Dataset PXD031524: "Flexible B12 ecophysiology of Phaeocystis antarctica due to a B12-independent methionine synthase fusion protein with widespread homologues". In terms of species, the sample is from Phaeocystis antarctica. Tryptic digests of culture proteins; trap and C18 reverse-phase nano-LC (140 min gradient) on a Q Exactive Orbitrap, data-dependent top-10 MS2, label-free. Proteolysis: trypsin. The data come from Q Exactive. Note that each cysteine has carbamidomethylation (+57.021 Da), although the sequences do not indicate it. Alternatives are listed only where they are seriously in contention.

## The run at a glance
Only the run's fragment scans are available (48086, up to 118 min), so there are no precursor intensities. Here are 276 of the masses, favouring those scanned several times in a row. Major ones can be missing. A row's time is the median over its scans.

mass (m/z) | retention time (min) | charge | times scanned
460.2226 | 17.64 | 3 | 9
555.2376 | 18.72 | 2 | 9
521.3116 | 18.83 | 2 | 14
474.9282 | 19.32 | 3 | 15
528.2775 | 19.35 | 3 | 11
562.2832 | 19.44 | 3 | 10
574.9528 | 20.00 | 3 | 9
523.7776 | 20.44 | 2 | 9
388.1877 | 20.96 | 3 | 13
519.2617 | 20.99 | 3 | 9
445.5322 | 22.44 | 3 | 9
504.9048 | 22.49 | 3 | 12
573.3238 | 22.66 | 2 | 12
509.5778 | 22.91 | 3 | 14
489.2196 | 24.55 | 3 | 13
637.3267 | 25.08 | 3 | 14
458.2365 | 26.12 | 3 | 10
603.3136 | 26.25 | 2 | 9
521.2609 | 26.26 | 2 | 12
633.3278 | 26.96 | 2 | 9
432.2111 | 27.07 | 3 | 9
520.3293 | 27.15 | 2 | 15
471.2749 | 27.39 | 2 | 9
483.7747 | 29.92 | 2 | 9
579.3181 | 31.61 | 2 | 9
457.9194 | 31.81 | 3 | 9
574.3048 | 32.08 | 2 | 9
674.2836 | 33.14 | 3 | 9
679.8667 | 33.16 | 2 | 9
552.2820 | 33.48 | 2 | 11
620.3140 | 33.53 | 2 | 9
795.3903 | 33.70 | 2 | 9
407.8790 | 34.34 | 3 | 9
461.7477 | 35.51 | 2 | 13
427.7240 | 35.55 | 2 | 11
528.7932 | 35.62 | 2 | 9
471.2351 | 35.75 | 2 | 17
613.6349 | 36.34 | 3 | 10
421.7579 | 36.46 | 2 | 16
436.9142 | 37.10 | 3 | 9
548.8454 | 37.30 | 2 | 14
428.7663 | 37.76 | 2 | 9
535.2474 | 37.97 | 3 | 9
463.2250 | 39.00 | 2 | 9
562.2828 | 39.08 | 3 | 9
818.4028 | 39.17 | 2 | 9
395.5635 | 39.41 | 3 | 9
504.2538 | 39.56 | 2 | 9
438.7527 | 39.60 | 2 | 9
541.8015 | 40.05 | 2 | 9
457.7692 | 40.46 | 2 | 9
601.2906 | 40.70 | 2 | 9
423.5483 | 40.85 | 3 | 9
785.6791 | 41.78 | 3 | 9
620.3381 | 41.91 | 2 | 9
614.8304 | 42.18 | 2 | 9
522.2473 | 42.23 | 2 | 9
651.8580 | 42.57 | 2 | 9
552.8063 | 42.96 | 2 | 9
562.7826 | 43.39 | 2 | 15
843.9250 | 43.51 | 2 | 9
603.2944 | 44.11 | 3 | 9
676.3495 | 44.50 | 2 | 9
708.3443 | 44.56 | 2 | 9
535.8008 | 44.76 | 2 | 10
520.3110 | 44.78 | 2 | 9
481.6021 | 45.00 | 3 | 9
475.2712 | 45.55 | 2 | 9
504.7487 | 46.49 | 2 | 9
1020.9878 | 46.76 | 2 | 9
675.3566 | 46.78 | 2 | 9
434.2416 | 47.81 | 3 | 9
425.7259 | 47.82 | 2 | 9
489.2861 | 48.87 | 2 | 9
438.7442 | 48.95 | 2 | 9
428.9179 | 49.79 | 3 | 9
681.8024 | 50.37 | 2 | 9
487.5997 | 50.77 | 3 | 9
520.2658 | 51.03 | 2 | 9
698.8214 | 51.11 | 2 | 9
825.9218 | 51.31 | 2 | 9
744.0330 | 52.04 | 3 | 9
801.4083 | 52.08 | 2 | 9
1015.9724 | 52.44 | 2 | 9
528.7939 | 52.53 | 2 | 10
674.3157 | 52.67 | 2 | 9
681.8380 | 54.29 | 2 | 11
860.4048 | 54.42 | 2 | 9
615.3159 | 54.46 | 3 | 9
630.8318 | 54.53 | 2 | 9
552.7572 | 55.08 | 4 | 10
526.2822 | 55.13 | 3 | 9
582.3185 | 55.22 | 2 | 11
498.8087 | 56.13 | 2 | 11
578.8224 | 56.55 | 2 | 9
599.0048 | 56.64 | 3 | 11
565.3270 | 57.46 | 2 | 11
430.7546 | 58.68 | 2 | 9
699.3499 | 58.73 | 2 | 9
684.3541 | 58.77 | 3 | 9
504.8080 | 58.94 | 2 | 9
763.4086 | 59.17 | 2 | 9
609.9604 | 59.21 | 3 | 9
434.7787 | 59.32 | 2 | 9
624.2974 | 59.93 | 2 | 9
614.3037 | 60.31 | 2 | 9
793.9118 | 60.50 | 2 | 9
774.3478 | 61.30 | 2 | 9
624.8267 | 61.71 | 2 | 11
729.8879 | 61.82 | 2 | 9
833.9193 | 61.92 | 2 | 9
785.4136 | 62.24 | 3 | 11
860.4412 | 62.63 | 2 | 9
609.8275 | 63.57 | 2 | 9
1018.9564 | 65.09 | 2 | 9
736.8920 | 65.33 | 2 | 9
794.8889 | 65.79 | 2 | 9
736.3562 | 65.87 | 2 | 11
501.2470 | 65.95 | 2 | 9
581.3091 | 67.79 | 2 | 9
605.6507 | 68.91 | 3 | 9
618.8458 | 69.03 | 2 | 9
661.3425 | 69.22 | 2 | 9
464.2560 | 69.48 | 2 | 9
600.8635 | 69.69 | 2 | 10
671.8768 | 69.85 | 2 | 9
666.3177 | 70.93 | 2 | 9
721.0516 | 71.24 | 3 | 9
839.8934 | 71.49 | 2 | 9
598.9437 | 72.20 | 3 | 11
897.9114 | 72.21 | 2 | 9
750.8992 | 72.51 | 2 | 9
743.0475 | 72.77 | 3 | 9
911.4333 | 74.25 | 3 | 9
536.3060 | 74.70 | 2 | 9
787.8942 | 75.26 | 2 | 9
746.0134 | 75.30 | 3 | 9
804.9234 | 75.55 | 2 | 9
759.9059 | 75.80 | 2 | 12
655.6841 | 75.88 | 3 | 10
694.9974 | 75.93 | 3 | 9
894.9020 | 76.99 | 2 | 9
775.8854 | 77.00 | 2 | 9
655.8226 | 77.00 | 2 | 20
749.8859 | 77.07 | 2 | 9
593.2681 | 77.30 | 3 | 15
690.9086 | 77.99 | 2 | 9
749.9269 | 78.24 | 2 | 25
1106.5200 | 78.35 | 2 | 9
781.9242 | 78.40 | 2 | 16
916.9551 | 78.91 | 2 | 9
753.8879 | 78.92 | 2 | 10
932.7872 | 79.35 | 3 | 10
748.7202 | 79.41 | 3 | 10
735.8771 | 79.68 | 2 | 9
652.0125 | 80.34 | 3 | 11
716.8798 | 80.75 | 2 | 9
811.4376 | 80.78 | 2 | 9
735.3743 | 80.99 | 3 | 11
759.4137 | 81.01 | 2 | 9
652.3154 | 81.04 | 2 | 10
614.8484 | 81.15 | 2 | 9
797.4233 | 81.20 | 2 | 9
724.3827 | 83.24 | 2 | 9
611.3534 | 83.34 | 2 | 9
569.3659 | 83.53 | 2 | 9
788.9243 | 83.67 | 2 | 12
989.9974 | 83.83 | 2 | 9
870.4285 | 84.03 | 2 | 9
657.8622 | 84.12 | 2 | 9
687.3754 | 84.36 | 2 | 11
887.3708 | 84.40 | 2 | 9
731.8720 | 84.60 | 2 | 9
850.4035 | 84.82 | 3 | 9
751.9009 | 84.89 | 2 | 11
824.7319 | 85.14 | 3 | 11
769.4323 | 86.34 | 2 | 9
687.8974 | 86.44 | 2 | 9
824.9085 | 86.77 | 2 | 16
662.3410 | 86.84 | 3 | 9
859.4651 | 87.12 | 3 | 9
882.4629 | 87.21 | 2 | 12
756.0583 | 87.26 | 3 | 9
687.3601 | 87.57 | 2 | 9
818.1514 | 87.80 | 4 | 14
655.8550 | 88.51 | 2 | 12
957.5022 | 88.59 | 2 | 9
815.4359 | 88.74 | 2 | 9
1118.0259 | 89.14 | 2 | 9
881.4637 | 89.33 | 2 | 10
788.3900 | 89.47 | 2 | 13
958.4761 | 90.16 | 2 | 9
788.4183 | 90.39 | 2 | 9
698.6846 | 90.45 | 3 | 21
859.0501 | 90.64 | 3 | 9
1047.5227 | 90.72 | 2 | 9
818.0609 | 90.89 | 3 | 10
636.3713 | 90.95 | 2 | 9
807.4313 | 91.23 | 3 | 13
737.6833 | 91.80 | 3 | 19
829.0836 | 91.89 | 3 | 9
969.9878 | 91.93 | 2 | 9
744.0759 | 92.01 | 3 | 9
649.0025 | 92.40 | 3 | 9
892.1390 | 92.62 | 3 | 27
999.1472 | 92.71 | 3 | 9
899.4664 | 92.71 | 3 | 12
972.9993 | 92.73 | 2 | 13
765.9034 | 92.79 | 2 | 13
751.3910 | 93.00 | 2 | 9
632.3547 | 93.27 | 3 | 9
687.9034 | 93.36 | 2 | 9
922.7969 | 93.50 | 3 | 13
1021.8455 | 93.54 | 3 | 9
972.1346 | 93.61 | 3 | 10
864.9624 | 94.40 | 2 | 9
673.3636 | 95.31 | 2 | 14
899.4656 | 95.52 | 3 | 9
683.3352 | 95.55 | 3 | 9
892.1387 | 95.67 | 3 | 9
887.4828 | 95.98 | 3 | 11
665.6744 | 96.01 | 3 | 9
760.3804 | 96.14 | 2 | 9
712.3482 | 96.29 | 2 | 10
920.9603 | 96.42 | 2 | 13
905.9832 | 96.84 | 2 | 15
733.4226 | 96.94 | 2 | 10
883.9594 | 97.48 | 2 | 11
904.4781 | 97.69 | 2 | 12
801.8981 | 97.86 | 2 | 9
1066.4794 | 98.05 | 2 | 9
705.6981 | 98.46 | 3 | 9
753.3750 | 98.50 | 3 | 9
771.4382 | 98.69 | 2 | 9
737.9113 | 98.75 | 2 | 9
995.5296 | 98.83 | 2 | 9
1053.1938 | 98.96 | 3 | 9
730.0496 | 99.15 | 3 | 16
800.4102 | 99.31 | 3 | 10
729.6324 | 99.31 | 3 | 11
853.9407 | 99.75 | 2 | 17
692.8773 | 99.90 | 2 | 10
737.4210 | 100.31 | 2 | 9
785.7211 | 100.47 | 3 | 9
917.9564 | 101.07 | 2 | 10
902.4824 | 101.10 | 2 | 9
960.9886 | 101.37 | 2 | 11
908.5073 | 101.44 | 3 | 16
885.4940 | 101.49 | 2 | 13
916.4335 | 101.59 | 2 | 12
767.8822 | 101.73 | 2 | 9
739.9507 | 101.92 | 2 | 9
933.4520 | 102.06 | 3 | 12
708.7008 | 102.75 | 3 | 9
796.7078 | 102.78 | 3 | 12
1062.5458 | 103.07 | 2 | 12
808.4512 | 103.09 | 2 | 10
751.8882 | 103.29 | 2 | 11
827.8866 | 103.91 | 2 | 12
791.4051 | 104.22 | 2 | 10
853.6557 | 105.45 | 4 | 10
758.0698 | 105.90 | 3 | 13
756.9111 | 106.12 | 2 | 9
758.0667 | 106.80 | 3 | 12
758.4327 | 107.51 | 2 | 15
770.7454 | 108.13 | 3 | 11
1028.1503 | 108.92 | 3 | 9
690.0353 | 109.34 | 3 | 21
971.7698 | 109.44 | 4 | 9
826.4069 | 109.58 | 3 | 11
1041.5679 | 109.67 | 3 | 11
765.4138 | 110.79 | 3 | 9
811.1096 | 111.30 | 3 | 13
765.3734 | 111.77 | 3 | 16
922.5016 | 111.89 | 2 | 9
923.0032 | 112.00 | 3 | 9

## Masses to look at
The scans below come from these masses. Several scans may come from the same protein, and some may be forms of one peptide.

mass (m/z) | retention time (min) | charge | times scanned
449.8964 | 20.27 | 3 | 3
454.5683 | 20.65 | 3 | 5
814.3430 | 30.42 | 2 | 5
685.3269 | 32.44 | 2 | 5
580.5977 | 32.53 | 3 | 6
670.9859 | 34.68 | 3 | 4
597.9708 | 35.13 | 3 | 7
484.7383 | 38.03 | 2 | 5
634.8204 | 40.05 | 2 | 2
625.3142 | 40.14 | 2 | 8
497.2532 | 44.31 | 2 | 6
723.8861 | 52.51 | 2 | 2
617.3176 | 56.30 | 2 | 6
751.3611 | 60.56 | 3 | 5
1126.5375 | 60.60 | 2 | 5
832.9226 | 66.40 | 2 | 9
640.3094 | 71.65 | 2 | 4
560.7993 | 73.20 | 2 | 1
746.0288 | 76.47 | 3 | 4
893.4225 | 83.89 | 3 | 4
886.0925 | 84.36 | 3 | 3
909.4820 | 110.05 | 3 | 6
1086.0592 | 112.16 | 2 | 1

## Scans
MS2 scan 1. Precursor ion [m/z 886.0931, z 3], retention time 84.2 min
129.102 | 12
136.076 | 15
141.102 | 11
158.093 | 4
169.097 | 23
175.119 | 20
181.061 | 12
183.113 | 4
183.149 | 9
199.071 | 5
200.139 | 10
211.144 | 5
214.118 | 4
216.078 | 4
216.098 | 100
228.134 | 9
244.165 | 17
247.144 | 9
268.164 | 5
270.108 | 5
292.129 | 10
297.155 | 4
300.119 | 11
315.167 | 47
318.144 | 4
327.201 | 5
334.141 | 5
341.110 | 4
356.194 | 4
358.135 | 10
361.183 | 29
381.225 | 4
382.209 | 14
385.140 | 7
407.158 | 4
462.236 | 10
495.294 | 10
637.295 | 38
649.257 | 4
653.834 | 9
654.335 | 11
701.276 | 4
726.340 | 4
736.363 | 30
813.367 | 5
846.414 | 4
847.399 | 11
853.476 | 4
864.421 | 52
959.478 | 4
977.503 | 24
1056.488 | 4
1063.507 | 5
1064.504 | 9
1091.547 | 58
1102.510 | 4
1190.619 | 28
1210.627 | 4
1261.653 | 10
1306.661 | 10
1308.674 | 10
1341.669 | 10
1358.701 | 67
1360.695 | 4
Putative peptide: SQVFSTYQDNQPAVNIQVFEGER [0.99]
Source protein: Uncharacterized protein (PANT1444_LOCUS8548, A0A7S0EII7)
Peak labels:
  175.119 y1
  361.183 y3
  637.295 y5
  736.363 y6
  864.421 y7
  977.503 y8
  1091.547 y9
  1190.619 y10
  1261.653 y11
  1358.701 y12
  216.098 b2
  315.167 b3
  462.236 b4
  158.093 y1-NH3
  846.414 y7-H2O
  847.399 y7-NH3
  1341.669 y12-NH3
  199.071 b2-NH3
  297.155 b3-H2O
  141.102 int. PA-CO
  169.097 int. PA
  200.139 int. QV-CO
  214.118 int. VN
  228.134 int. QV
  247.144 int. VF
  268.164 int. PAV
  292.129 int. YQ
  327.201 int. VNI
  334.141 int. FEG
  356.194 int. NIQ
  358.135 int. QDN
  382.209 int. PAVN
  407.158 int. YQD
  495.294 int. PAVNI
  136.076 Y immonium

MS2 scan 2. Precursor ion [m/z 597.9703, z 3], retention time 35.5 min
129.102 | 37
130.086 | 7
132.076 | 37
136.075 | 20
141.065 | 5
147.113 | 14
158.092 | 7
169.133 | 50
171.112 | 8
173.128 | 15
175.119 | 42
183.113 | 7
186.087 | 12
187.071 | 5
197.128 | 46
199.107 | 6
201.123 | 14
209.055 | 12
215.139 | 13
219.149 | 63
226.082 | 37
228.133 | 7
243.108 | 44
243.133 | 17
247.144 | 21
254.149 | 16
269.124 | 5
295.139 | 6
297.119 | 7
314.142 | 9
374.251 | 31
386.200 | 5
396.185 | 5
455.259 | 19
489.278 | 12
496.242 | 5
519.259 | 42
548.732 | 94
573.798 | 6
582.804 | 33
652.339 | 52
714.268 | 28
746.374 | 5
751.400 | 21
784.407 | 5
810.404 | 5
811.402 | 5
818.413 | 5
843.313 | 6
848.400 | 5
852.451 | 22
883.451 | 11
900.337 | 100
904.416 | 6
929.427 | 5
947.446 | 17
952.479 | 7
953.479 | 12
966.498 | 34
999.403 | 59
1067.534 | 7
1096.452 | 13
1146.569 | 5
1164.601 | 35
Putative peptide: NQASLNPTNTVYDAKR [0.99]
Source protein: Uncharacterized protein (PANT1444_LOCUS8548, A0A7S0EII7)
Peak labels:
  175.119 y1
  374.251 y3
  489.278 y4
  652.339 y5
  751.400 y6
  852.451 y7
  966.498 y8
  1067.534 y9
  1164.601 y10
  582.804 y10^2
  243.108 b2
  314.142 b3
  158.092 y1-NH3
  1146.569 y10-H2O
  573.798 y10-H2O^2
  226.082 b2-NH3
  297.119 b3-NH3
  496.242 b5-H2O
  386.200 int. ASLN
  136.075 Y immonium

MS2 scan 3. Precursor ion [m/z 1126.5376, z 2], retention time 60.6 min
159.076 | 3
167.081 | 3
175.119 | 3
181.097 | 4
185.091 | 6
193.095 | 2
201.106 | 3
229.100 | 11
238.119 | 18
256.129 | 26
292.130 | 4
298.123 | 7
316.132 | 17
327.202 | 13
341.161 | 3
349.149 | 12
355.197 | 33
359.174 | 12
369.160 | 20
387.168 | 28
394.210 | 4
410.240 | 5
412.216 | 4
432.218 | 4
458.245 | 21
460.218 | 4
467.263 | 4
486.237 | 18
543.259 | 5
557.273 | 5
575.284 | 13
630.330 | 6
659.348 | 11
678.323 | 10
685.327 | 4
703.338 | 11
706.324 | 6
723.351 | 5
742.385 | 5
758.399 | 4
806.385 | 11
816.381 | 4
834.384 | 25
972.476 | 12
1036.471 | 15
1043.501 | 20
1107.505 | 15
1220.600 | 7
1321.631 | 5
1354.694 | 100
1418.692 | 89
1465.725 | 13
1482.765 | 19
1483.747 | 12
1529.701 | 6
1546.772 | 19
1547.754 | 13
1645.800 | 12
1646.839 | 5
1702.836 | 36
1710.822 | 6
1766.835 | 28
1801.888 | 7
Putative peptide: MPSAVGYQPTLATEM[Oxidation]GGLQER [0.99]
Source protein: ATP synthase subunit beta (atpB, G9FI98)
Peak labels:
  175.119 y1
  432.218 y3
  659.348 y6
  806.385 y7
  1036.471 y9
  1107.505 y10
  1220.600 y11
  1321.631 y12
  1418.692 y13
  1546.772 y14
  1766.835 y16
  229.100 b2
  316.132 b3
  387.168 b4
  486.237 b5
  543.259 b6
  706.324 b7
  834.384 b8
  742.385 y7-CH4SO
  972.476 y9-CH4SO
  1354.694 y13-CH4SO
  1529.701 y14-NH3
  1702.836 y16-CH4SO
  298.123 b3-H2O
  369.160 b4-H2O
  816.381 b8-H2O
  201.106 a2
  359.174 a4
  458.245 a5
  678.323 a7
  159.076 int. SA
  167.081 int. PS-H2O
  185.091 int. PS
  238.119 int. PSA-H2O
  256.129 int. PSA
  292.130 int. YQ
  349.149 int. GYQ
  355.197 int. PSAV
  412.216 int. PSAVG
  575.284 int. PSAVGY

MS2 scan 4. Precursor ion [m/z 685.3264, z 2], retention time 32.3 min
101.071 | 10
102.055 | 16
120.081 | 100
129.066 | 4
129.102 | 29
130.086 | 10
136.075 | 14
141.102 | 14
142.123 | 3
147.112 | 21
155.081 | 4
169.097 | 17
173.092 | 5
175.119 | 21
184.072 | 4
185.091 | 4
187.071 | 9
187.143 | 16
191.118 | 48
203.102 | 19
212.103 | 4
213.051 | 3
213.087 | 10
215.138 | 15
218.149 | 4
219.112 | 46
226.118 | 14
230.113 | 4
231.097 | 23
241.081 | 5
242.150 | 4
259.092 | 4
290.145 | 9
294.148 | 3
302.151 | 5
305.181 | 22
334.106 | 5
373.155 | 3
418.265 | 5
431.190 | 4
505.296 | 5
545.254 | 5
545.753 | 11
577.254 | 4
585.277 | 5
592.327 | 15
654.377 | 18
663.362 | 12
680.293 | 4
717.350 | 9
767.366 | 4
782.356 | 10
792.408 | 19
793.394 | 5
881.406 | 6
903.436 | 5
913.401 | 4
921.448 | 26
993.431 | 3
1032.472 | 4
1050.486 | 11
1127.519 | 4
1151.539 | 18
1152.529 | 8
Putative peptide: FATEEEASSISAK [0.99]
Source protein: Heat shock protein 70 (PANT1444_LOCUS20574, A0A7S0NFU7)
Peak labels:
  147.112 y1
  218.149 y2
  305.181 y3
  418.265 y4
  505.296 y5
  592.327 y6
  663.362 y7
  792.408 y8
  921.448 y9
  1050.486 y10
  1151.539 y11
  219.112 b2
  129.102 y1-H2O
  130.086 y1-NH3
  903.436 y9-H2O
  1032.472 y10-H2O
  302.151 b3-H2O
  431.190 b4-H2O
  191.118 a2
  155.081 int. AT-H2O
  173.092 int. AT
  203.102 int. TE-CO
  213.087 int. TE-H2O
  231.097 int. TE
  241.081 int. EE-H2O
  259.092 int. EE
  102.055 E immonium
  120.081 F immonium

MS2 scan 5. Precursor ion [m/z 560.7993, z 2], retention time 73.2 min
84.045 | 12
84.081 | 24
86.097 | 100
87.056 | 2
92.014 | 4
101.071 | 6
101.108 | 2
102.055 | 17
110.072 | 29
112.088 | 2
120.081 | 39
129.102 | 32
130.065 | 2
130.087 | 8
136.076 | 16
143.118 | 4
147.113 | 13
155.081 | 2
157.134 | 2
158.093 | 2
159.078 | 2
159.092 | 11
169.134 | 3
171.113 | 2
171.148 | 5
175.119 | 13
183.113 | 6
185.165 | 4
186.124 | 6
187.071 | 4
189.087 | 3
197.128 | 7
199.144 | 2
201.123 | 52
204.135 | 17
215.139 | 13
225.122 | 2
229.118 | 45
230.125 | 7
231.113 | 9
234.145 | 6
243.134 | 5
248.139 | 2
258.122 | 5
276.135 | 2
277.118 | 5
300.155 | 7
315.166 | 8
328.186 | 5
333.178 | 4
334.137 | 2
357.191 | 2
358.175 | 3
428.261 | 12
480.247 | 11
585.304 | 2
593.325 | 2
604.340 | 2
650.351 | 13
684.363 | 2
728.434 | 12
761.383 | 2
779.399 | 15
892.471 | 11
Putative peptide: VEIEGLFEGK [0.99]
Source protein: Uncharacterized protein (PANT1444_LOCUS8548, A0A7S0EII7)
Peak labels:
  147.113 y1
  204.135 y2
  333.178 y3
  480.247 y4
  593.325 y5
  650.351 y6
  779.399 y7
  892.471 y8
  229.118 b2
  129.102 y1-H2O
  130.087 y1-NH3
  186.124 y2-H2O
  315.166 y3-H2O
  761.383 y7-H2O
  201.123 a2
  143.118 int. GL-CO
  159.078 int. EG-CO
  171.113 int. GL
  187.071 int. EG
  215.139 int. EI-CO
  225.122 int. EI-H2O
  243.134 int. EI
  277.118 int. FE
  300.155 int. IEG
  334.137 int. FEG
  84.045 E-H2O immonium
  84.081 K-NH3 immonium
  86.097 L/I immonium
  101.108 K immonium
  102.055 E immonium
  120.081 F immonium

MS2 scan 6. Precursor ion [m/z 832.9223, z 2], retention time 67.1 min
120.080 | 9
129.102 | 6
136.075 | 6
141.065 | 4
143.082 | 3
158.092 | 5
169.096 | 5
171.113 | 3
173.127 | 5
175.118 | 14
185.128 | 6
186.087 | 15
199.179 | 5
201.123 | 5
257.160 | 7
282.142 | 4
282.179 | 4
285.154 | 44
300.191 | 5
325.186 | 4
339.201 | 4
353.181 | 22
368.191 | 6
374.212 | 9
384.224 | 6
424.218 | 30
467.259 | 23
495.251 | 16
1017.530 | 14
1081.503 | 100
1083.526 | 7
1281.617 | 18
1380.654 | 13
Putative peptide: NAVVTVPAYFNDAQR [0.90]
Source protein: Uncharacterized protein (PANT1444_LOCUS8548, A0A7S0EII7)
Peak labels:
  175.118 y1
  374.212 y3
  1081.503 y9
  1281.617 y11
  186.087 b2
  285.154 b3
  384.224 b4
  467.259 b5-H2O
  158.092 a2
  257.160 a3
  169.096 int. PA
  171.113 int. AV
  173.127 int. VT-CO
  201.123 int. VT
  282.179 int. VVT-H2O
  300.191 int. VVT
  120.080 F immonium
  136.075 Y immonium

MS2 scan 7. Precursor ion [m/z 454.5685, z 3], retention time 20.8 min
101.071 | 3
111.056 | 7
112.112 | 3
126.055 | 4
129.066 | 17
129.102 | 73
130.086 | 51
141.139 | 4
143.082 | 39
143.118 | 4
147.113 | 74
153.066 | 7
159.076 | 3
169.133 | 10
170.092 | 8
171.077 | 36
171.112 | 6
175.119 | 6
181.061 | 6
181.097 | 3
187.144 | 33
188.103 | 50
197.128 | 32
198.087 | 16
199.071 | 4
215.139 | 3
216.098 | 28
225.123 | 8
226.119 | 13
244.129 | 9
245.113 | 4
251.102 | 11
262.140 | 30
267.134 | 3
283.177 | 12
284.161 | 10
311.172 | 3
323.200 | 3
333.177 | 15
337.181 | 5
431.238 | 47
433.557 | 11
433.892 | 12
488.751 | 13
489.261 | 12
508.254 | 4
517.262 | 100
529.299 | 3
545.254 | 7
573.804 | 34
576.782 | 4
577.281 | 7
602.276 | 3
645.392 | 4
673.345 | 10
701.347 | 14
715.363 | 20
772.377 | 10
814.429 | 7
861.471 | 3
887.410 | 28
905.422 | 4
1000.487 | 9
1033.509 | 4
Putative peptide: NTLGDSEK[Dimethyl]GVADK [0.90]
Source protein: Uncharacterized protein (PANT1444_LOCUS8548, A0A7S0EII7)
Peak labels:
  147.113 y1
  262.140 y2
  333.177 y3
  645.392 y6
  323.200 y6^2
  861.471 y8
  431.238 y8^2
  488.751 y9^2
  1033.509 y10
  517.262 y10^2
  573.804 y11^2
  216.098 b2
  129.102 y1-H2O
  130.086 y1-NH3
  244.129 y2-H2O
  245.113 y2-NH3
  508.254 y10-H2O^2
  198.087 b2-H2O
  199.071 b2-NH3
  311.172 b3-H2O
  188.103 a2
  143.118 int. LG-CO
  171.112 int. LG
  187.144 int. TL-CO
  197.128 int. TL-H2O
  215.139 int. TL

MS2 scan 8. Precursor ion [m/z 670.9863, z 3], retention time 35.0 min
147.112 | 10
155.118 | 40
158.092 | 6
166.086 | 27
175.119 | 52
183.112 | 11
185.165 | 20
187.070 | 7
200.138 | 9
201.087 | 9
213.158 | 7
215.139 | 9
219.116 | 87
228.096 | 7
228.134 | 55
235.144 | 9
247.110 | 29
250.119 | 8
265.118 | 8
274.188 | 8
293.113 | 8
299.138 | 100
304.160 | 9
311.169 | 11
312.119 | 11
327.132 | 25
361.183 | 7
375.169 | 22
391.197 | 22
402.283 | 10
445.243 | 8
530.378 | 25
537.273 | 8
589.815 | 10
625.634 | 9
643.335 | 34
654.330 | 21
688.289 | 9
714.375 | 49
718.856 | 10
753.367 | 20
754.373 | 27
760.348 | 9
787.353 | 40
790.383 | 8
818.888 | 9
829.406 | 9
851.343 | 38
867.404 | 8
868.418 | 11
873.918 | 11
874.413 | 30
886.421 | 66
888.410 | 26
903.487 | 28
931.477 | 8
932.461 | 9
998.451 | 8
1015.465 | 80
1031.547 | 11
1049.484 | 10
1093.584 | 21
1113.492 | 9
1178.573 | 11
Putative peptide: M[Oxidation]VQEAEEFQEEDKKVR [0.99]
Source protein: Uncharacterized protein (PANT1444_LOCUS8548, A0A7S0EII7)
Peak labels:
  175.119 y1
  274.188 y2
  402.283 y3
  530.378 y4
  903.487 y7
  1031.547 y8
  589.815 y9^2
  654.330 y10^2
  718.856 y11^2
  754.373 y12^2
  818.888 y13^2
  932.461 y15^2
  247.110 b2
  375.169 b3
  158.092 y1-NH3
  873.918 y14-H2O^2
  874.413 y14-NH3^2
  183.112 b2-CH4SO
  311.169 b3-CH4SO
  219.116 a2

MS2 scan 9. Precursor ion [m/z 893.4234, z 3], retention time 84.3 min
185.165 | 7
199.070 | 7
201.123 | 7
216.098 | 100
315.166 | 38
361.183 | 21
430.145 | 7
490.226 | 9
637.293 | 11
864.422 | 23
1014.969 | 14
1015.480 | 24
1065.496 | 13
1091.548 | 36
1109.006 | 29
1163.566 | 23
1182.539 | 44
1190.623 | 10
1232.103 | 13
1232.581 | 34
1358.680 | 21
Against scan 1, this peptide measures about 21.99 Da heavier. Recurring here: that scan's b2, b3, y3, y5, y7, y9 and y10.
Putative peptide: SQVFSTYQDNQPAVNIQVFEGER, carrying a sodium ion in place of a proton (+21.982 Da) at an undetermined site [0.90]
Source protein: Uncharacterized protein (PANT1444_LOCUS8548, A0A7S0EII7)
Peak labels:
  361.183 y3
  490.226 y4
  637.293 y5
  864.422 y7
  1091.548 y9
  1190.623 y10
  1014.969 y17^2
  1065.496 y18^2
  1109.006 y19^2
  1182.539 y20^2
  216.098 b2
  315.166 b3
  199.070 b2-NH3

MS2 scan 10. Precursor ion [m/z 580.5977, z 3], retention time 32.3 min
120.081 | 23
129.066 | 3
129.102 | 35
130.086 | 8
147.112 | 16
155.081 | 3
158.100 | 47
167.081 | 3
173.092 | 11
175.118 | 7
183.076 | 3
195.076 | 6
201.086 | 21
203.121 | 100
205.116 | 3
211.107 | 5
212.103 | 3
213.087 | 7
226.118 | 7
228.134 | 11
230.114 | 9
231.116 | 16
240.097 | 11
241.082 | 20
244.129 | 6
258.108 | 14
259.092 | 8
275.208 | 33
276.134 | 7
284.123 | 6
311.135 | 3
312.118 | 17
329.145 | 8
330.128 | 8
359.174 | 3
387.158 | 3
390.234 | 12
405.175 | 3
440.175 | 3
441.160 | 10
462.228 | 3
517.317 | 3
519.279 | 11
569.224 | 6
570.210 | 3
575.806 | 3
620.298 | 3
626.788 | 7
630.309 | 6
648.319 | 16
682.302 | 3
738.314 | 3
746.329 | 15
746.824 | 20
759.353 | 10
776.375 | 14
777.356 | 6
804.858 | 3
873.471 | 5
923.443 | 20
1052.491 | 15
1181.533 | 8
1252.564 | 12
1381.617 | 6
Putative peptide: MVQEAEEFQEEDKK [0.99]
Source protein: Uncharacterized protein (PANT1444_LOCUS8548, A0A7S0EII7)
Peak labels:
  147.112 y1
  275.208 y2
  390.234 y3
  519.279 y4
  648.319 y5
  776.375 y6
  923.443 y7
  462.228 y7^2
  1052.491 y8
  1181.533 y9
  1252.564 y10
  626.788 y10^2
  1381.617 y11
  231.116 b2
  359.174 b3
  129.102 y1-H2O
  130.086 y1-NH3
  630.309 y5-H2O
  759.353 y6-NH3
  682.302 y11-H2O^2
  746.329 y12-H2O^2
  746.824 y12-NH3^2
  203.121 a2
  173.092 int. EA-CO
  183.076 int. EA-H2O
  201.086 int. EA
  228.134 int. VQ
  230.114 int. QE-CO
  240.097 int. QE-H2O
  241.082 int. EE-H2O
  244.129 int. DK
  258.108 int. QE
  259.092 int. EE
  276.134 int. FQ
  311.135 int. QEA-H2O
  312.118 int. EAE-H2O
  329.145 int. QEA
  330.128 int. EAE
  405.175 int. EFQ
  120.081 F immonium

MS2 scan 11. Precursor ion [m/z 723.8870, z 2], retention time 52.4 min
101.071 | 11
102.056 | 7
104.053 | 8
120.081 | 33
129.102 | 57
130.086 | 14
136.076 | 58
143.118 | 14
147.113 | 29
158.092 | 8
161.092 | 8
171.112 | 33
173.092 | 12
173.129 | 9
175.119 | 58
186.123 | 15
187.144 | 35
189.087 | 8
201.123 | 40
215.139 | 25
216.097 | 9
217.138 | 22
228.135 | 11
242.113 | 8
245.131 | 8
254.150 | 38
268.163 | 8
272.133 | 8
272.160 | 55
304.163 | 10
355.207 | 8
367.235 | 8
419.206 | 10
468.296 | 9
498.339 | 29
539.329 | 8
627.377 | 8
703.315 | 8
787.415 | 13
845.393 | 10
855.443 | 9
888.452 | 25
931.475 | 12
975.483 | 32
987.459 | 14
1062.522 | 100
Putative peptide: VATLSSTCEPILR [0.99]
Source protein: Heat shock protein 70 (PANT1444_LOCUS20574, A0A7S0NFU7)
Peak labels:
  175.119 y1
  498.339 y4
  627.377 y5
  787.415 y6
  888.452 y7
  975.483 y8
  1062.522 y9
  171.112 b2
  272.160 b3
  158.092 y1-NH3
  254.150 b3-H2O
  367.235 b4-H2O
  143.118 a2
  161.092 int. ST-CO
  173.092 int. AT
  173.129 int. LS-CO
  187.144 int. TL-CO
  189.087 int. ST
  201.123 int. LS
  215.139 int. TL
  102.056 E immonium

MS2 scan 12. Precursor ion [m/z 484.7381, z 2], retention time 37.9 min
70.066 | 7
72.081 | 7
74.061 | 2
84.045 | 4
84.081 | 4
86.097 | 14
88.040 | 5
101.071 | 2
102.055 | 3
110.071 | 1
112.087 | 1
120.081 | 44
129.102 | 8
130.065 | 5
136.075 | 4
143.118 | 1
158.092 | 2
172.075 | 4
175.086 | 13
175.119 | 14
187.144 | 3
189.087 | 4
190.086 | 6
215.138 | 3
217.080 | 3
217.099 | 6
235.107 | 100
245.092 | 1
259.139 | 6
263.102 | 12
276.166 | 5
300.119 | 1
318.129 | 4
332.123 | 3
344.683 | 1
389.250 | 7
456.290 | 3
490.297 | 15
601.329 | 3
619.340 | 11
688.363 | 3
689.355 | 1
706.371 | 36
Putative peptide: DFSETLTR [0.99]
Source protein: Uncharacterized protein (PANT1444_LOCUS8548, A0A7S0EII7)
Peak labels:
  175.119 y1
  276.166 y2
  389.250 y3
  490.297 y4
  619.340 y5
  706.371 y6
  263.102 b2
  158.092 y1-NH3
  259.139 y2-NH3
  601.329 y5-H2O
  688.363 y6-H2O
  344.683 y6-H2O^2
  245.092 b2-H2O
  332.123 b3-H2O
  88.040 a1
  235.107 a2
  187.144 int. TL-CO
  189.087 int. SE-CO
  215.138 int. TL
  217.080 int. SE
  300.119 int. SET-H2O
  318.129 int. SET
  74.061 T immonium
  84.045 E-H2O immonium
  86.097 L/I immonium
  102.055 E immonium
  112.087 R-NH3 immonium
  120.081 F immonium

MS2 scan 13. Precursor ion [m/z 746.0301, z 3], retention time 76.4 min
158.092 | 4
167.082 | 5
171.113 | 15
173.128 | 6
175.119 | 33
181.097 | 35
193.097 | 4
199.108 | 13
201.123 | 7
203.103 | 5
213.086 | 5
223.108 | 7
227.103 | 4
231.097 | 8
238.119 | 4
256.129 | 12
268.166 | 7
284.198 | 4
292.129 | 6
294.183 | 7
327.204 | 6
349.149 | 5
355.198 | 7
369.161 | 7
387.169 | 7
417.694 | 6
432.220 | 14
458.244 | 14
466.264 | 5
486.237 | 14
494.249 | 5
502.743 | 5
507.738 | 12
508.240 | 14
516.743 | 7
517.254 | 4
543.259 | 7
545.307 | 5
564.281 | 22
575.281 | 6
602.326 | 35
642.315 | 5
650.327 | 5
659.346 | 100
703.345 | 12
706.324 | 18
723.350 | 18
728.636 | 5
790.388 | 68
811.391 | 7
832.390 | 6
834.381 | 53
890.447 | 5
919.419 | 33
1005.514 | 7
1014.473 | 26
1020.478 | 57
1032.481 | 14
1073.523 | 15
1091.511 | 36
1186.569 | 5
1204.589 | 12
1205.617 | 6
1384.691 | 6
Against scan 3, the neutral mass is about 15.99 Da lighter. Shared peaks include scan 3's b4, b5, b6, b7, b8, y1, y3 and y6. Moved by the same mass: scan 3's y7 to 790.388, y9 to 1020.478, y10 to 1091.511, y11 to 1204.589.
Putative peptide: MPSAVGYQPTLATEMGGLQER [0.98]
Source protein: ATP synthase subunit beta (atpB, G9FI98)
Peak labels:
  175.119 y1
  432.220 y3
  545.307 y4
  602.326 y5
  659.346 y6
  790.388 y7
  1020.478 y9
  1091.511 y10
  1204.589 y11
  387.169 b4
  486.237 b5
  543.259 b6
  706.324 b7
  834.381 b8
  1032.481 b10
  158.092 y1-NH3
  642.315 y6-NH3
  1384.691 y13-H2O
  369.161 b4-H2O
  1014.473 b10-H2O
  458.244 a5
  171.113 int. AV
  181.097 int. PT-H2O
  199.108 int. PT
  203.103 int. TE-CO
  213.086 int. TE-H2O
  231.097 int. TE
  238.119 int. PSA-H2O
  256.129 int. PSA
  292.129 int. YQ
  349.149 int. GYQ
  355.198 int. PSAV
  575.281 int. PSAVGY

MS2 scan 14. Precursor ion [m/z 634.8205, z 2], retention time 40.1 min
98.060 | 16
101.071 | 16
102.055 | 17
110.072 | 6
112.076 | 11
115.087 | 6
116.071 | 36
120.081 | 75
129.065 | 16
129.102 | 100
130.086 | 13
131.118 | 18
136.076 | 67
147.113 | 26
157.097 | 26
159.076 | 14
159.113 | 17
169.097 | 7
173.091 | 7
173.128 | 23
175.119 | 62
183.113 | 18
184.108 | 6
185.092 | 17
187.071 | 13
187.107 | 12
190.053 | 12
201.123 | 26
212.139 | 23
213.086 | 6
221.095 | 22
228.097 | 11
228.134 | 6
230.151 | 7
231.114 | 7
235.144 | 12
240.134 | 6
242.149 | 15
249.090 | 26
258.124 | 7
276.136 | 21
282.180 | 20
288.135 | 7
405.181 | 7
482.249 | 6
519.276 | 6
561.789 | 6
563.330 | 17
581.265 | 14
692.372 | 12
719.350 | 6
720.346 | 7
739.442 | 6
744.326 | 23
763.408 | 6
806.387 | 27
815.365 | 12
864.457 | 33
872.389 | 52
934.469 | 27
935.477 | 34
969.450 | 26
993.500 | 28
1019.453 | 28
Putative peptide: M[Oxidation]KETAEAFLGR [0.99]
Source protein: Uncharacterized protein (PANT1444_LOCUS8548, A0A7S0EII7)
Peak labels:
  175.119 y1
  563.330 y5
  692.372 y6
  763.408 y7
  864.457 y8
  993.500 y9
  276.136 b2
  405.181 b3
  212.139 b2-CH4SO
  258.124 b2-H2O
  102.055 E immonium
  120.081 F immonium

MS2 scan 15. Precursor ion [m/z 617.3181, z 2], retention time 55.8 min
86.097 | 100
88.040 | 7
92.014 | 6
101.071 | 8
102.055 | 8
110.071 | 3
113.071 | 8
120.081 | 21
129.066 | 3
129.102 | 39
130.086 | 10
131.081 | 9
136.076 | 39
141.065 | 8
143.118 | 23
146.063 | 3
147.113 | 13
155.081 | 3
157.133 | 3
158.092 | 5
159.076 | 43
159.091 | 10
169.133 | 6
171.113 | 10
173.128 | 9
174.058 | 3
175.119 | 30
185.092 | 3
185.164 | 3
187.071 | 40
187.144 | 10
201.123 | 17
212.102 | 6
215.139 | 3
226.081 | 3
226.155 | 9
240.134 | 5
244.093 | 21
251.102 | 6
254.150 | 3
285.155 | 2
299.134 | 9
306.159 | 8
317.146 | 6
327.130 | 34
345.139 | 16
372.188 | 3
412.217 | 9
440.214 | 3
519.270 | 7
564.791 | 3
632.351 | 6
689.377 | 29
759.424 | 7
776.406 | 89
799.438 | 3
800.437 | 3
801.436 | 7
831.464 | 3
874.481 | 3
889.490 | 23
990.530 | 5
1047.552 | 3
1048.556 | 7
Putative peptide: DAGTISGLNVMR [0.99]
Source protein: Uncharacterized protein (PANT1444_LOCUS8548, A0A7S0EII7)
Peak labels:
  175.119 y1
  306.159 y2
  519.270 y4
  632.351 y5
  689.377 y6
  776.406 y7
  889.490 y8
  990.530 y9
  1047.552 y10
  187.071 b2
  244.093 b3
  345.139 b4
  158.092 y1-NH3
  226.081 b3-H2O
  327.130 b4-H2O
  440.214 b5-H2O
  88.040 a1
  159.076 a2
  317.146 a4
  101.071 int. AG-CO
  129.066 int. AG
  143.118 int. GL-CO
  171.113 int. GL
  173.128 int. IS-CO
  187.144 int. TI-CO
  201.123 int. IS
  215.139 int. TI
  285.155 int. GLN
  372.188 int. SGLN
  86.097 L/I immonium

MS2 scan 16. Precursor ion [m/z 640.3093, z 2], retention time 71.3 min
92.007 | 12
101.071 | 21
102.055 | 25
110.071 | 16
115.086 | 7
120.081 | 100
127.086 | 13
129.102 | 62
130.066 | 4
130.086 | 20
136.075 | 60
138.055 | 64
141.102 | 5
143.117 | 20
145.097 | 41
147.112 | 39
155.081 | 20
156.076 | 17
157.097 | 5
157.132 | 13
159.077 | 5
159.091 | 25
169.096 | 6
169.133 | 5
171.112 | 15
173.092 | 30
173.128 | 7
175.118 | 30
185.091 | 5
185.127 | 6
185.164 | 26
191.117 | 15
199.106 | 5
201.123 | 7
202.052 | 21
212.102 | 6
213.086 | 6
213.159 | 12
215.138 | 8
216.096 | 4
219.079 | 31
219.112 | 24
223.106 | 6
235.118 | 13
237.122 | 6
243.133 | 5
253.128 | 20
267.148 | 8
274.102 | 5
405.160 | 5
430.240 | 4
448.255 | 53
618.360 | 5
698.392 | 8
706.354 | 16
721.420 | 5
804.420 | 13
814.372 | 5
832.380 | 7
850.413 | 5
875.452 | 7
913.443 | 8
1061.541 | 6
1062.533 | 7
Putative peptide: AM[Oxidation]WAADGLPGFK [0.99]
Source protein: Sugar phosphate transporter domain-containing protein (PANT1444_LOCUS1283, A0A7S0HCA8)
Peak labels:
  147.112 y1
  448.255 y4
  618.360 y6
  804.420 y8
  875.452 y9
  1061.541 y10
  219.079 b2
  405.160 b3
  832.380 b8
  129.102 y1-H2O
  130.086 y1-NH3
  155.081 b2-CH4SO
  120.081 F immonium
  159.091 W immonium

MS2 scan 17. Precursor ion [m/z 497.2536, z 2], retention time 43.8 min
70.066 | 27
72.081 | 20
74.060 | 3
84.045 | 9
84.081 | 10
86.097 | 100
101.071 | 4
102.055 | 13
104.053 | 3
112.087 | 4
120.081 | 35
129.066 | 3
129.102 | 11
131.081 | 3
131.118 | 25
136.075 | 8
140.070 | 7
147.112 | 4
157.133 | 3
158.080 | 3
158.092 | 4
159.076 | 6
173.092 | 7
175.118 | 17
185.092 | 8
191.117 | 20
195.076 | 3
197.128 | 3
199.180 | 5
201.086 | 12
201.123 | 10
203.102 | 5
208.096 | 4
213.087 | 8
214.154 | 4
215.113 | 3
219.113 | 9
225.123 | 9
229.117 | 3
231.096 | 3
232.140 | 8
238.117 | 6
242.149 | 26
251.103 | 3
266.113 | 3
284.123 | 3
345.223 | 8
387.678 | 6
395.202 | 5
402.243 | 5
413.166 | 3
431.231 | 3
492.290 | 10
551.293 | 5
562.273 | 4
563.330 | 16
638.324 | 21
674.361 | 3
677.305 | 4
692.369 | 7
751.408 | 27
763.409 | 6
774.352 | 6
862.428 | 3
Compared with scan 14, the neutral mass is about 275.13 Da lighter. The peaks in common include that scan's y1, y5, y6 and y7.
Putative peptide: ETAEAFLGR [0.99]
Source protein: Uncharacterized protein (PANT1444_LOCUS8548, A0A7S0EII7)
Peak labels:
  175.118 y1
  232.140 y2
  345.223 y3
  492.290 y4
  563.330 y5
  692.369 y6
  763.409 y7
  231.096 b2
  158.092 y1-NH3
  215.113 y2-NH3
  674.361 y6-H2O
  213.087 b2-H2O
  284.123 b3-H2O
  413.166 b4-H2O
  102.055 a1
  203.102 a2
  173.092 int. TA
  191.117 int. AF-CO
  201.086 int. AE
  219.113 int. AF
  74.060 T immonium
  84.045 E-H2O immonium
  86.097 L/I immonium
  112.087 R-NH3 immonium
  120.081 F immonium
Probable co-eluting peptide: LQISGVGYR, 2+, precursor 496.78. Ions: b2 242.149, y3 395.202, y5 551.293, y6 638.324, y7 751.408

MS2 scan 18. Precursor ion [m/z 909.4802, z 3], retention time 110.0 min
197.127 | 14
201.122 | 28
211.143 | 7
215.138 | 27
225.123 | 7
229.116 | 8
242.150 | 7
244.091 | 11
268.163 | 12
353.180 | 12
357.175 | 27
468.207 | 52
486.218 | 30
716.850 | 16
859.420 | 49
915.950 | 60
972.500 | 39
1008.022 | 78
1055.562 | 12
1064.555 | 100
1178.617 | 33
Putative peptide: ELQDIIAILGLDELSEEDRQTVAR [0.90]
Source protein: ATP synthase subunit beta (atpB, G9FI98)
Peak labels:
  716.850 y12^2
  859.420 y15^2
  915.950 y16^2
  972.500 y17^2
  1008.022 y18^2
  1064.555 y19^2
  1178.617 y21^2
  486.218 b4
  1055.562 y19-H2O^2
  225.123 b2-H2O
  353.180 b3-H2O
  468.207 b4-H2O
  215.138 a2
  201.122 int. LS
  229.116 int. DI
  242.150 int. LQ
  244.091 int. QD
  357.175 int. LQD

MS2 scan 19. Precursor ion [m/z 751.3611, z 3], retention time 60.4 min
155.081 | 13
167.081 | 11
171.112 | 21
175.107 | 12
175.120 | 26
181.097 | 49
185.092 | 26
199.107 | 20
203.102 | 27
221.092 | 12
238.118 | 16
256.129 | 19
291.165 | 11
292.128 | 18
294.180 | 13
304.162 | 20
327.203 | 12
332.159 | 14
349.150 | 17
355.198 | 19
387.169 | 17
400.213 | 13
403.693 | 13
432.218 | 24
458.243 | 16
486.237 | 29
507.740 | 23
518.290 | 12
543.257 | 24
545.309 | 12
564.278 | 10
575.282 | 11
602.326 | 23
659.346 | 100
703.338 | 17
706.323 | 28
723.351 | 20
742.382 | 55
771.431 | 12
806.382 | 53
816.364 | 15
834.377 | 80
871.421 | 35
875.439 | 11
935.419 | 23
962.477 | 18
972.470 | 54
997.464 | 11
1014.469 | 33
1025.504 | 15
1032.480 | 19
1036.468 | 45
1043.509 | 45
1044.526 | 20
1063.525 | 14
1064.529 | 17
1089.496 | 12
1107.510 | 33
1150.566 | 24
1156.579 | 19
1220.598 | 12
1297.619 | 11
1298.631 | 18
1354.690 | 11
The same neutral mass as scan 3, at another charge and at about the same time. Shared peaks include scan 3's b8, y1, y3, y6, y7, y9, y10 and y11.
Putative peptide: MPSAVGYQPTLATEM[Oxidation]GGLQER [0.99]
Source protein: ATP synthase subunit beta (atpB, G9FI98)
Peak labels:
  175.120 y1
  304.162 y2
  432.218 y3
  545.309 y4
  602.326 y5
  659.346 y6
  806.382 y7
  403.693 y7^2
  935.419 y8
  1036.468 y9
  1107.510 y10
  1220.598 y11
  387.169 b4
  486.237 b5
  543.257 b6
  706.323 b7
  834.377 b8
  1032.480 b10
  742.382 y7-CH4SO
  871.421 y8-CH4SO
  972.470 y9-CH4SO
  1043.509 y10-CH4SO
  1089.496 y10-H2O
  1354.690 y13-CH4SO
  816.364 b8-H2O
  1014.469 b10-H2O
  458.243 a5
  167.081 int. PS-H2O
  171.112 int. AV
  181.097 int. PT-H2O
  185.092 int. PS
  199.107 int. PT
  221.092 int. GY
  238.118 int. PSA-H2O
  256.129 int. PSA
  292.128 int. YQ
  349.150 int. GYQ
  355.198 int. PSAV
  575.282 int. PSAVGY
Probable co-eluting peptide: TTFSTSDLENLSGK, 2+, precursor 750.36. Ions: b2 203.102, y3 291.165, y5 518.290, y8 875.439, y9 962.477, y10 1063.525, y12 1297.619

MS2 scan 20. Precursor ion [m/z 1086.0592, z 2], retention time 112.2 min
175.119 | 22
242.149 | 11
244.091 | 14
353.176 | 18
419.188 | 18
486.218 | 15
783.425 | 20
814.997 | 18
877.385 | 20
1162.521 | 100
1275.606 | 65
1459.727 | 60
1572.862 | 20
Putative peptide: ELQDIIAILGLDELSEEDR [0.90]
Source protein: ATP synthase subunit beta (atpB, G9FI98)
Peak labels:
  175.119 y1
  419.188 y3
  877.385 y7
  1162.521 y10
  1275.606 y11
  1459.727 y13
  486.218 b4
  783.425 b7
  242.149 int. LQ
  244.091 int. QD

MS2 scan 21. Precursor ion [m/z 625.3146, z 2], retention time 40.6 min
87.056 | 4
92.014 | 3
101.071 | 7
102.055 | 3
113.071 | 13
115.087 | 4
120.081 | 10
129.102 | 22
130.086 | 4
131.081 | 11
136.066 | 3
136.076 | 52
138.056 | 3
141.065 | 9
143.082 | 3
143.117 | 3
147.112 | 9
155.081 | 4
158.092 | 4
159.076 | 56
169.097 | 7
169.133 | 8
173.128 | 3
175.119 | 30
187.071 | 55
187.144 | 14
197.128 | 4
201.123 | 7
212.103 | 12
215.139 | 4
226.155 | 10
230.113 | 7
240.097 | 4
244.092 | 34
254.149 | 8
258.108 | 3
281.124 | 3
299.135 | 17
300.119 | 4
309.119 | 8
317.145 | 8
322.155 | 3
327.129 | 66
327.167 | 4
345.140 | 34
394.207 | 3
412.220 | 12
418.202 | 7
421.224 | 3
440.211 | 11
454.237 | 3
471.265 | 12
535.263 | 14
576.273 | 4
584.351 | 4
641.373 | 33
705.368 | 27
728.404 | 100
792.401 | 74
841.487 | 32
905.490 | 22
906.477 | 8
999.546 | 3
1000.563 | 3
Relative to scan 15, this peptide measures about 15.99 Da heavier. Shared peaks include that scan's b2, b3, b4 and y1. Shifted by that mass: that scan's y2 to 322.155, y4 to 535.263, y6 to 705.368, y7 to 792.401, y8 to 905.490.
Putative peptide: DAGTISGLNVM[Oxidation]R [0.99]
Source protein: Uncharacterized protein (PANT1444_LOCUS8548, A0A7S0EII7)
Peak labels:
  175.119 y1
  322.155 y2
  421.224 y3
  535.263 y4
  705.368 y6
  792.401 y7
  905.490 y8
  187.071 b2
  244.092 b3
  345.140 b4
  158.092 y1-NH3
  471.265 y4-CH4SO
  584.351 y5-CH4SO
  641.373 y6-CH4SO
  728.404 y7-CH4SO
  841.487 y8-CH4SO
  327.129 b4-H2O
  440.211 b5-H2O
  159.076 a2
  317.145 a4
  173.128 int. IS-CO
  187.144 int. TI-CO
  197.128 int. TI-H2O
  201.123 int. IS
  212.103 int. AGT-H2O
  215.139 int. TI
  230.113 int. AGT
  87.056 N immonium

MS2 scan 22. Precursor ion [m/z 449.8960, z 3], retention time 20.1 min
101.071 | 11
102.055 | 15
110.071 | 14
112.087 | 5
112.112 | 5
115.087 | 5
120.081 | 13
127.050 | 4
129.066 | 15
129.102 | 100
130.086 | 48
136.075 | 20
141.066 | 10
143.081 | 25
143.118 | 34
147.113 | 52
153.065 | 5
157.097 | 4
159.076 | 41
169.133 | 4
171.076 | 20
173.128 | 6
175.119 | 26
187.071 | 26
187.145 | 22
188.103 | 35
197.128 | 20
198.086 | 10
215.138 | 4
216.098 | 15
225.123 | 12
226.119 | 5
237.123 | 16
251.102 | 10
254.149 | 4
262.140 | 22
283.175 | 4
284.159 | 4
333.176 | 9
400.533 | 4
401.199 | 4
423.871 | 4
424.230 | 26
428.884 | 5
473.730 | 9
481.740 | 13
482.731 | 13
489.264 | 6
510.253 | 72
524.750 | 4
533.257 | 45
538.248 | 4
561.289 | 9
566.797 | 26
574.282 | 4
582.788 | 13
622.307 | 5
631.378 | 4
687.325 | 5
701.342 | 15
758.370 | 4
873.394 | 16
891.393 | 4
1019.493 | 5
Against scan 7, the neutral mass is about 14.02 Da lighter. The peaks in common include scan 7's b2, y1, y2 and y3. Moved by the same mass, divided by the ion's charge: scan 7's y6 to 631.378, y8^2 to 424.230, y9^2 to 481.740, y10 to 1019.493, y10^2 to 510.253.
Putative peptide: NTLGDSEK[Methyl]GVADK [0.85]; alternatively NTLGDSE[Methyl]KGVADK [0.05]
The site of the modification is ambiguous.
Source protein: Uncharacterized protein (PANT1444_LOCUS8548, A0A7S0EII7)
Peak labels (first sequence):
  147.113 y1
  262.140 y2
  333.176 y3
  489.264 y5
  631.378 y6
  424.230 y8^2
  481.740 y9^2
  1019.493 y10
  510.253 y10^2
  566.797 y11^2
  216.098 b2
  129.102 y1-H2O
  130.086 y1-NH3
  198.086 b2-H2O
  188.103 a2
  102.055 E immonium

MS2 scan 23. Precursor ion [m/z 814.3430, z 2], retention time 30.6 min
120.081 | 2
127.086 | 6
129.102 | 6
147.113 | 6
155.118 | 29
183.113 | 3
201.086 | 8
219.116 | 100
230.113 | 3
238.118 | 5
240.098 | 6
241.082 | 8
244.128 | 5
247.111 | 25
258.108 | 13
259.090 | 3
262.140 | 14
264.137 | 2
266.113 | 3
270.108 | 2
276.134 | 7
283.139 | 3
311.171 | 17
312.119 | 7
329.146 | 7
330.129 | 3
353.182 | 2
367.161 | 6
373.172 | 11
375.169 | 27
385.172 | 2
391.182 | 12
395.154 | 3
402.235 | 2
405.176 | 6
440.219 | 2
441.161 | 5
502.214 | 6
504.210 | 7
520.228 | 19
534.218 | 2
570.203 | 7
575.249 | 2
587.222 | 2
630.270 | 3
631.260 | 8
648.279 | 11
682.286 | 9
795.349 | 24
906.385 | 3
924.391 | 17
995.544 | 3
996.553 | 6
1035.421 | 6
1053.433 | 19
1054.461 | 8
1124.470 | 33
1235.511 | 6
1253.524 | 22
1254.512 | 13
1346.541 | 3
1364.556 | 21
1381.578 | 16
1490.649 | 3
Compared with scan 8, this peptide measures about 383.27 Da lighter. Shared peaks include scan 8's b2 and b3. Moved by the same mass: that scan's y4 to 147.113 (y1 here), y7 to 520.228 (y4 here), y8 to 648.279 (y5 here).
Putative peptide: M[Oxidation]VQEAEEFQEEDK [0.99]
Source protein: Uncharacterized protein (PANT1444_LOCUS8548, A0A7S0EII7)
Peak labels:
  147.113 y1
  262.140 y2
  391.182 y3
  520.228 y4
  648.279 y5
  795.349 y6
  924.391 y7
  1053.433 y8
  1124.470 y9
  1253.524 y10
  1381.578 y11
  247.111 b2
  375.169 b3
  504.210 b4
  575.249 b5
  129.102 y1-H2O
  244.128 y2-H2O
  373.172 y3-H2O
  502.214 y4-H2O
  630.270 y5-H2O
  631.260 y5-NH3
  906.385 y7-H2O
  1035.421 y8-H2O
  1235.511 y10-H2O
  1364.556 y11-NH3
  682.286 y11-H2O^2
  183.113 b2-CH4SO
  311.171 b3-CH4SO
  219.116 a2
  201.086 int. EA
  230.113 int. QE-CO
  240.098 int. QE-H2O
  241.082 int. EE-H2O
  258.108 int. QE
  259.090 int. EE
  276.134 int. FQ
  312.119 int. EAE-H2O
  329.146 int. QEA
  330.129 int. EAE
  405.176 int. EFQ
  534.218 int. EEFQ
  120.081 F immonium

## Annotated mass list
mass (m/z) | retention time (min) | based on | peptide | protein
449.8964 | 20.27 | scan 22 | NTLGDSEK[Methyl]GVADK (site uncertain) | Uncharacterized protein (A0A7S0EII7)
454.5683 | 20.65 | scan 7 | NTLGDSEK[Dimethyl]GVADK | Uncharacterized protein (A0A7S0EII7)
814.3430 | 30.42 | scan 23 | M[Oxidation]VQEAEEFQEEDK | Uncharacterized protein (A0A7S0EII7)
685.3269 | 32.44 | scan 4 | FATEEEASSISAK | Heat shock protein 70 (A0A7S0NFU7)
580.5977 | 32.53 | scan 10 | MVQEAEEFQEEDKK | Uncharacterized protein (A0A7S0EII7)
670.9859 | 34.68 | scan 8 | M[Oxidation]VQEAEEFQEEDKKVR | Uncharacterized protein (A0A7S0EII7)
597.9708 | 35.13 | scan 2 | NQASLNPTNTVYDAKR | Uncharacterized protein (A0A7S0EII7)
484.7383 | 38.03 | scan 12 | DFSETLTR | Uncharacterized protein (A0A7S0EII7)
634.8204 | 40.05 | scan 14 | M[Oxidation]KETAEAFLGR | Uncharacterized protein (A0A7S0EII7)
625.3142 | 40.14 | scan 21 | DAGTISGLNVM[Oxidation]R | Uncharacterized protein (A0A7S0EII7)
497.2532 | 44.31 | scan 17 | ETAEAFLGR | Uncharacterized protein (A0A7S0EII7)
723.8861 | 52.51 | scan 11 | VATLSSTCEPILR | Heat shock protein 70 (A0A7S0NFU7)
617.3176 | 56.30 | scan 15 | DAGTISGLNVMR | Uncharacterized protein (A0A7S0EII7)
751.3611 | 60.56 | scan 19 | MPSAVGYQPTLATEM[Oxidation]GGLQER | atpB
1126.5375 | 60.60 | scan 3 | MPSAVGYQPTLATEM[Oxidation]GGLQER | atpB
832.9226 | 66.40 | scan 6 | NAVVTVPAYFNDAQR | Uncharacterized protein (A0A7S0EII7)
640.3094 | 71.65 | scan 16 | AM[Oxidation]WAADGLPGFK | Sugar phosphate transporter domain-containing protein (A0A7S0HCA8)
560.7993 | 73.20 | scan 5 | VEIEGLFEGK | Uncharacterized protein (A0A7S0EII7)
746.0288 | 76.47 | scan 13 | MPSAVGYQPTLATEMGGLQER | atpB
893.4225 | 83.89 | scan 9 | SQVFSTYQDNQPAVNIQVFEGER, carrying a sodium ion in place of a proton (+21.982 Da) at an undetermined site | Uncharacterized protein (A0A7S0EII7)
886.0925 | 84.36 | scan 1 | SQVFSTYQDNQPAVNIQVFEGER | Uncharacterized protein (A0A7S0EII7)
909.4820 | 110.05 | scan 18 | ELQDIIAILGLDELSEEDRQTVAR | atpB
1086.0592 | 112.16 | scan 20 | ELQDIIAILGLDELSEEDR | atpB

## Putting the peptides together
- Scans 1, 2, 5, 6, 7, 8, 9, 10, 12, 14, 15, 17, 21, 22 and 23: 12 peptides of Uncharacterized protein (PANT1444_LOCUS8548, A0A7S0EII7). These scans cover residues 98-113, 168-178, 182-196, 201-212, 322-339, 465-487, 558-573 and 591-603 of its 678 residues.
- Scans 3, 13, 18, 19 and 20: 3 peptides of ATP synthase subunit beta (atpB, G9FI98). These scans cover residues 276-296 and 384-407 of its 475 residues.
- Scans 4 and 11: 2 peptides of Heat shock protein 70 (PANT1444_LOCUS20574, A0A7S0NFU7). These scans cover residues 662-674 and 792-804 of its 858 residues.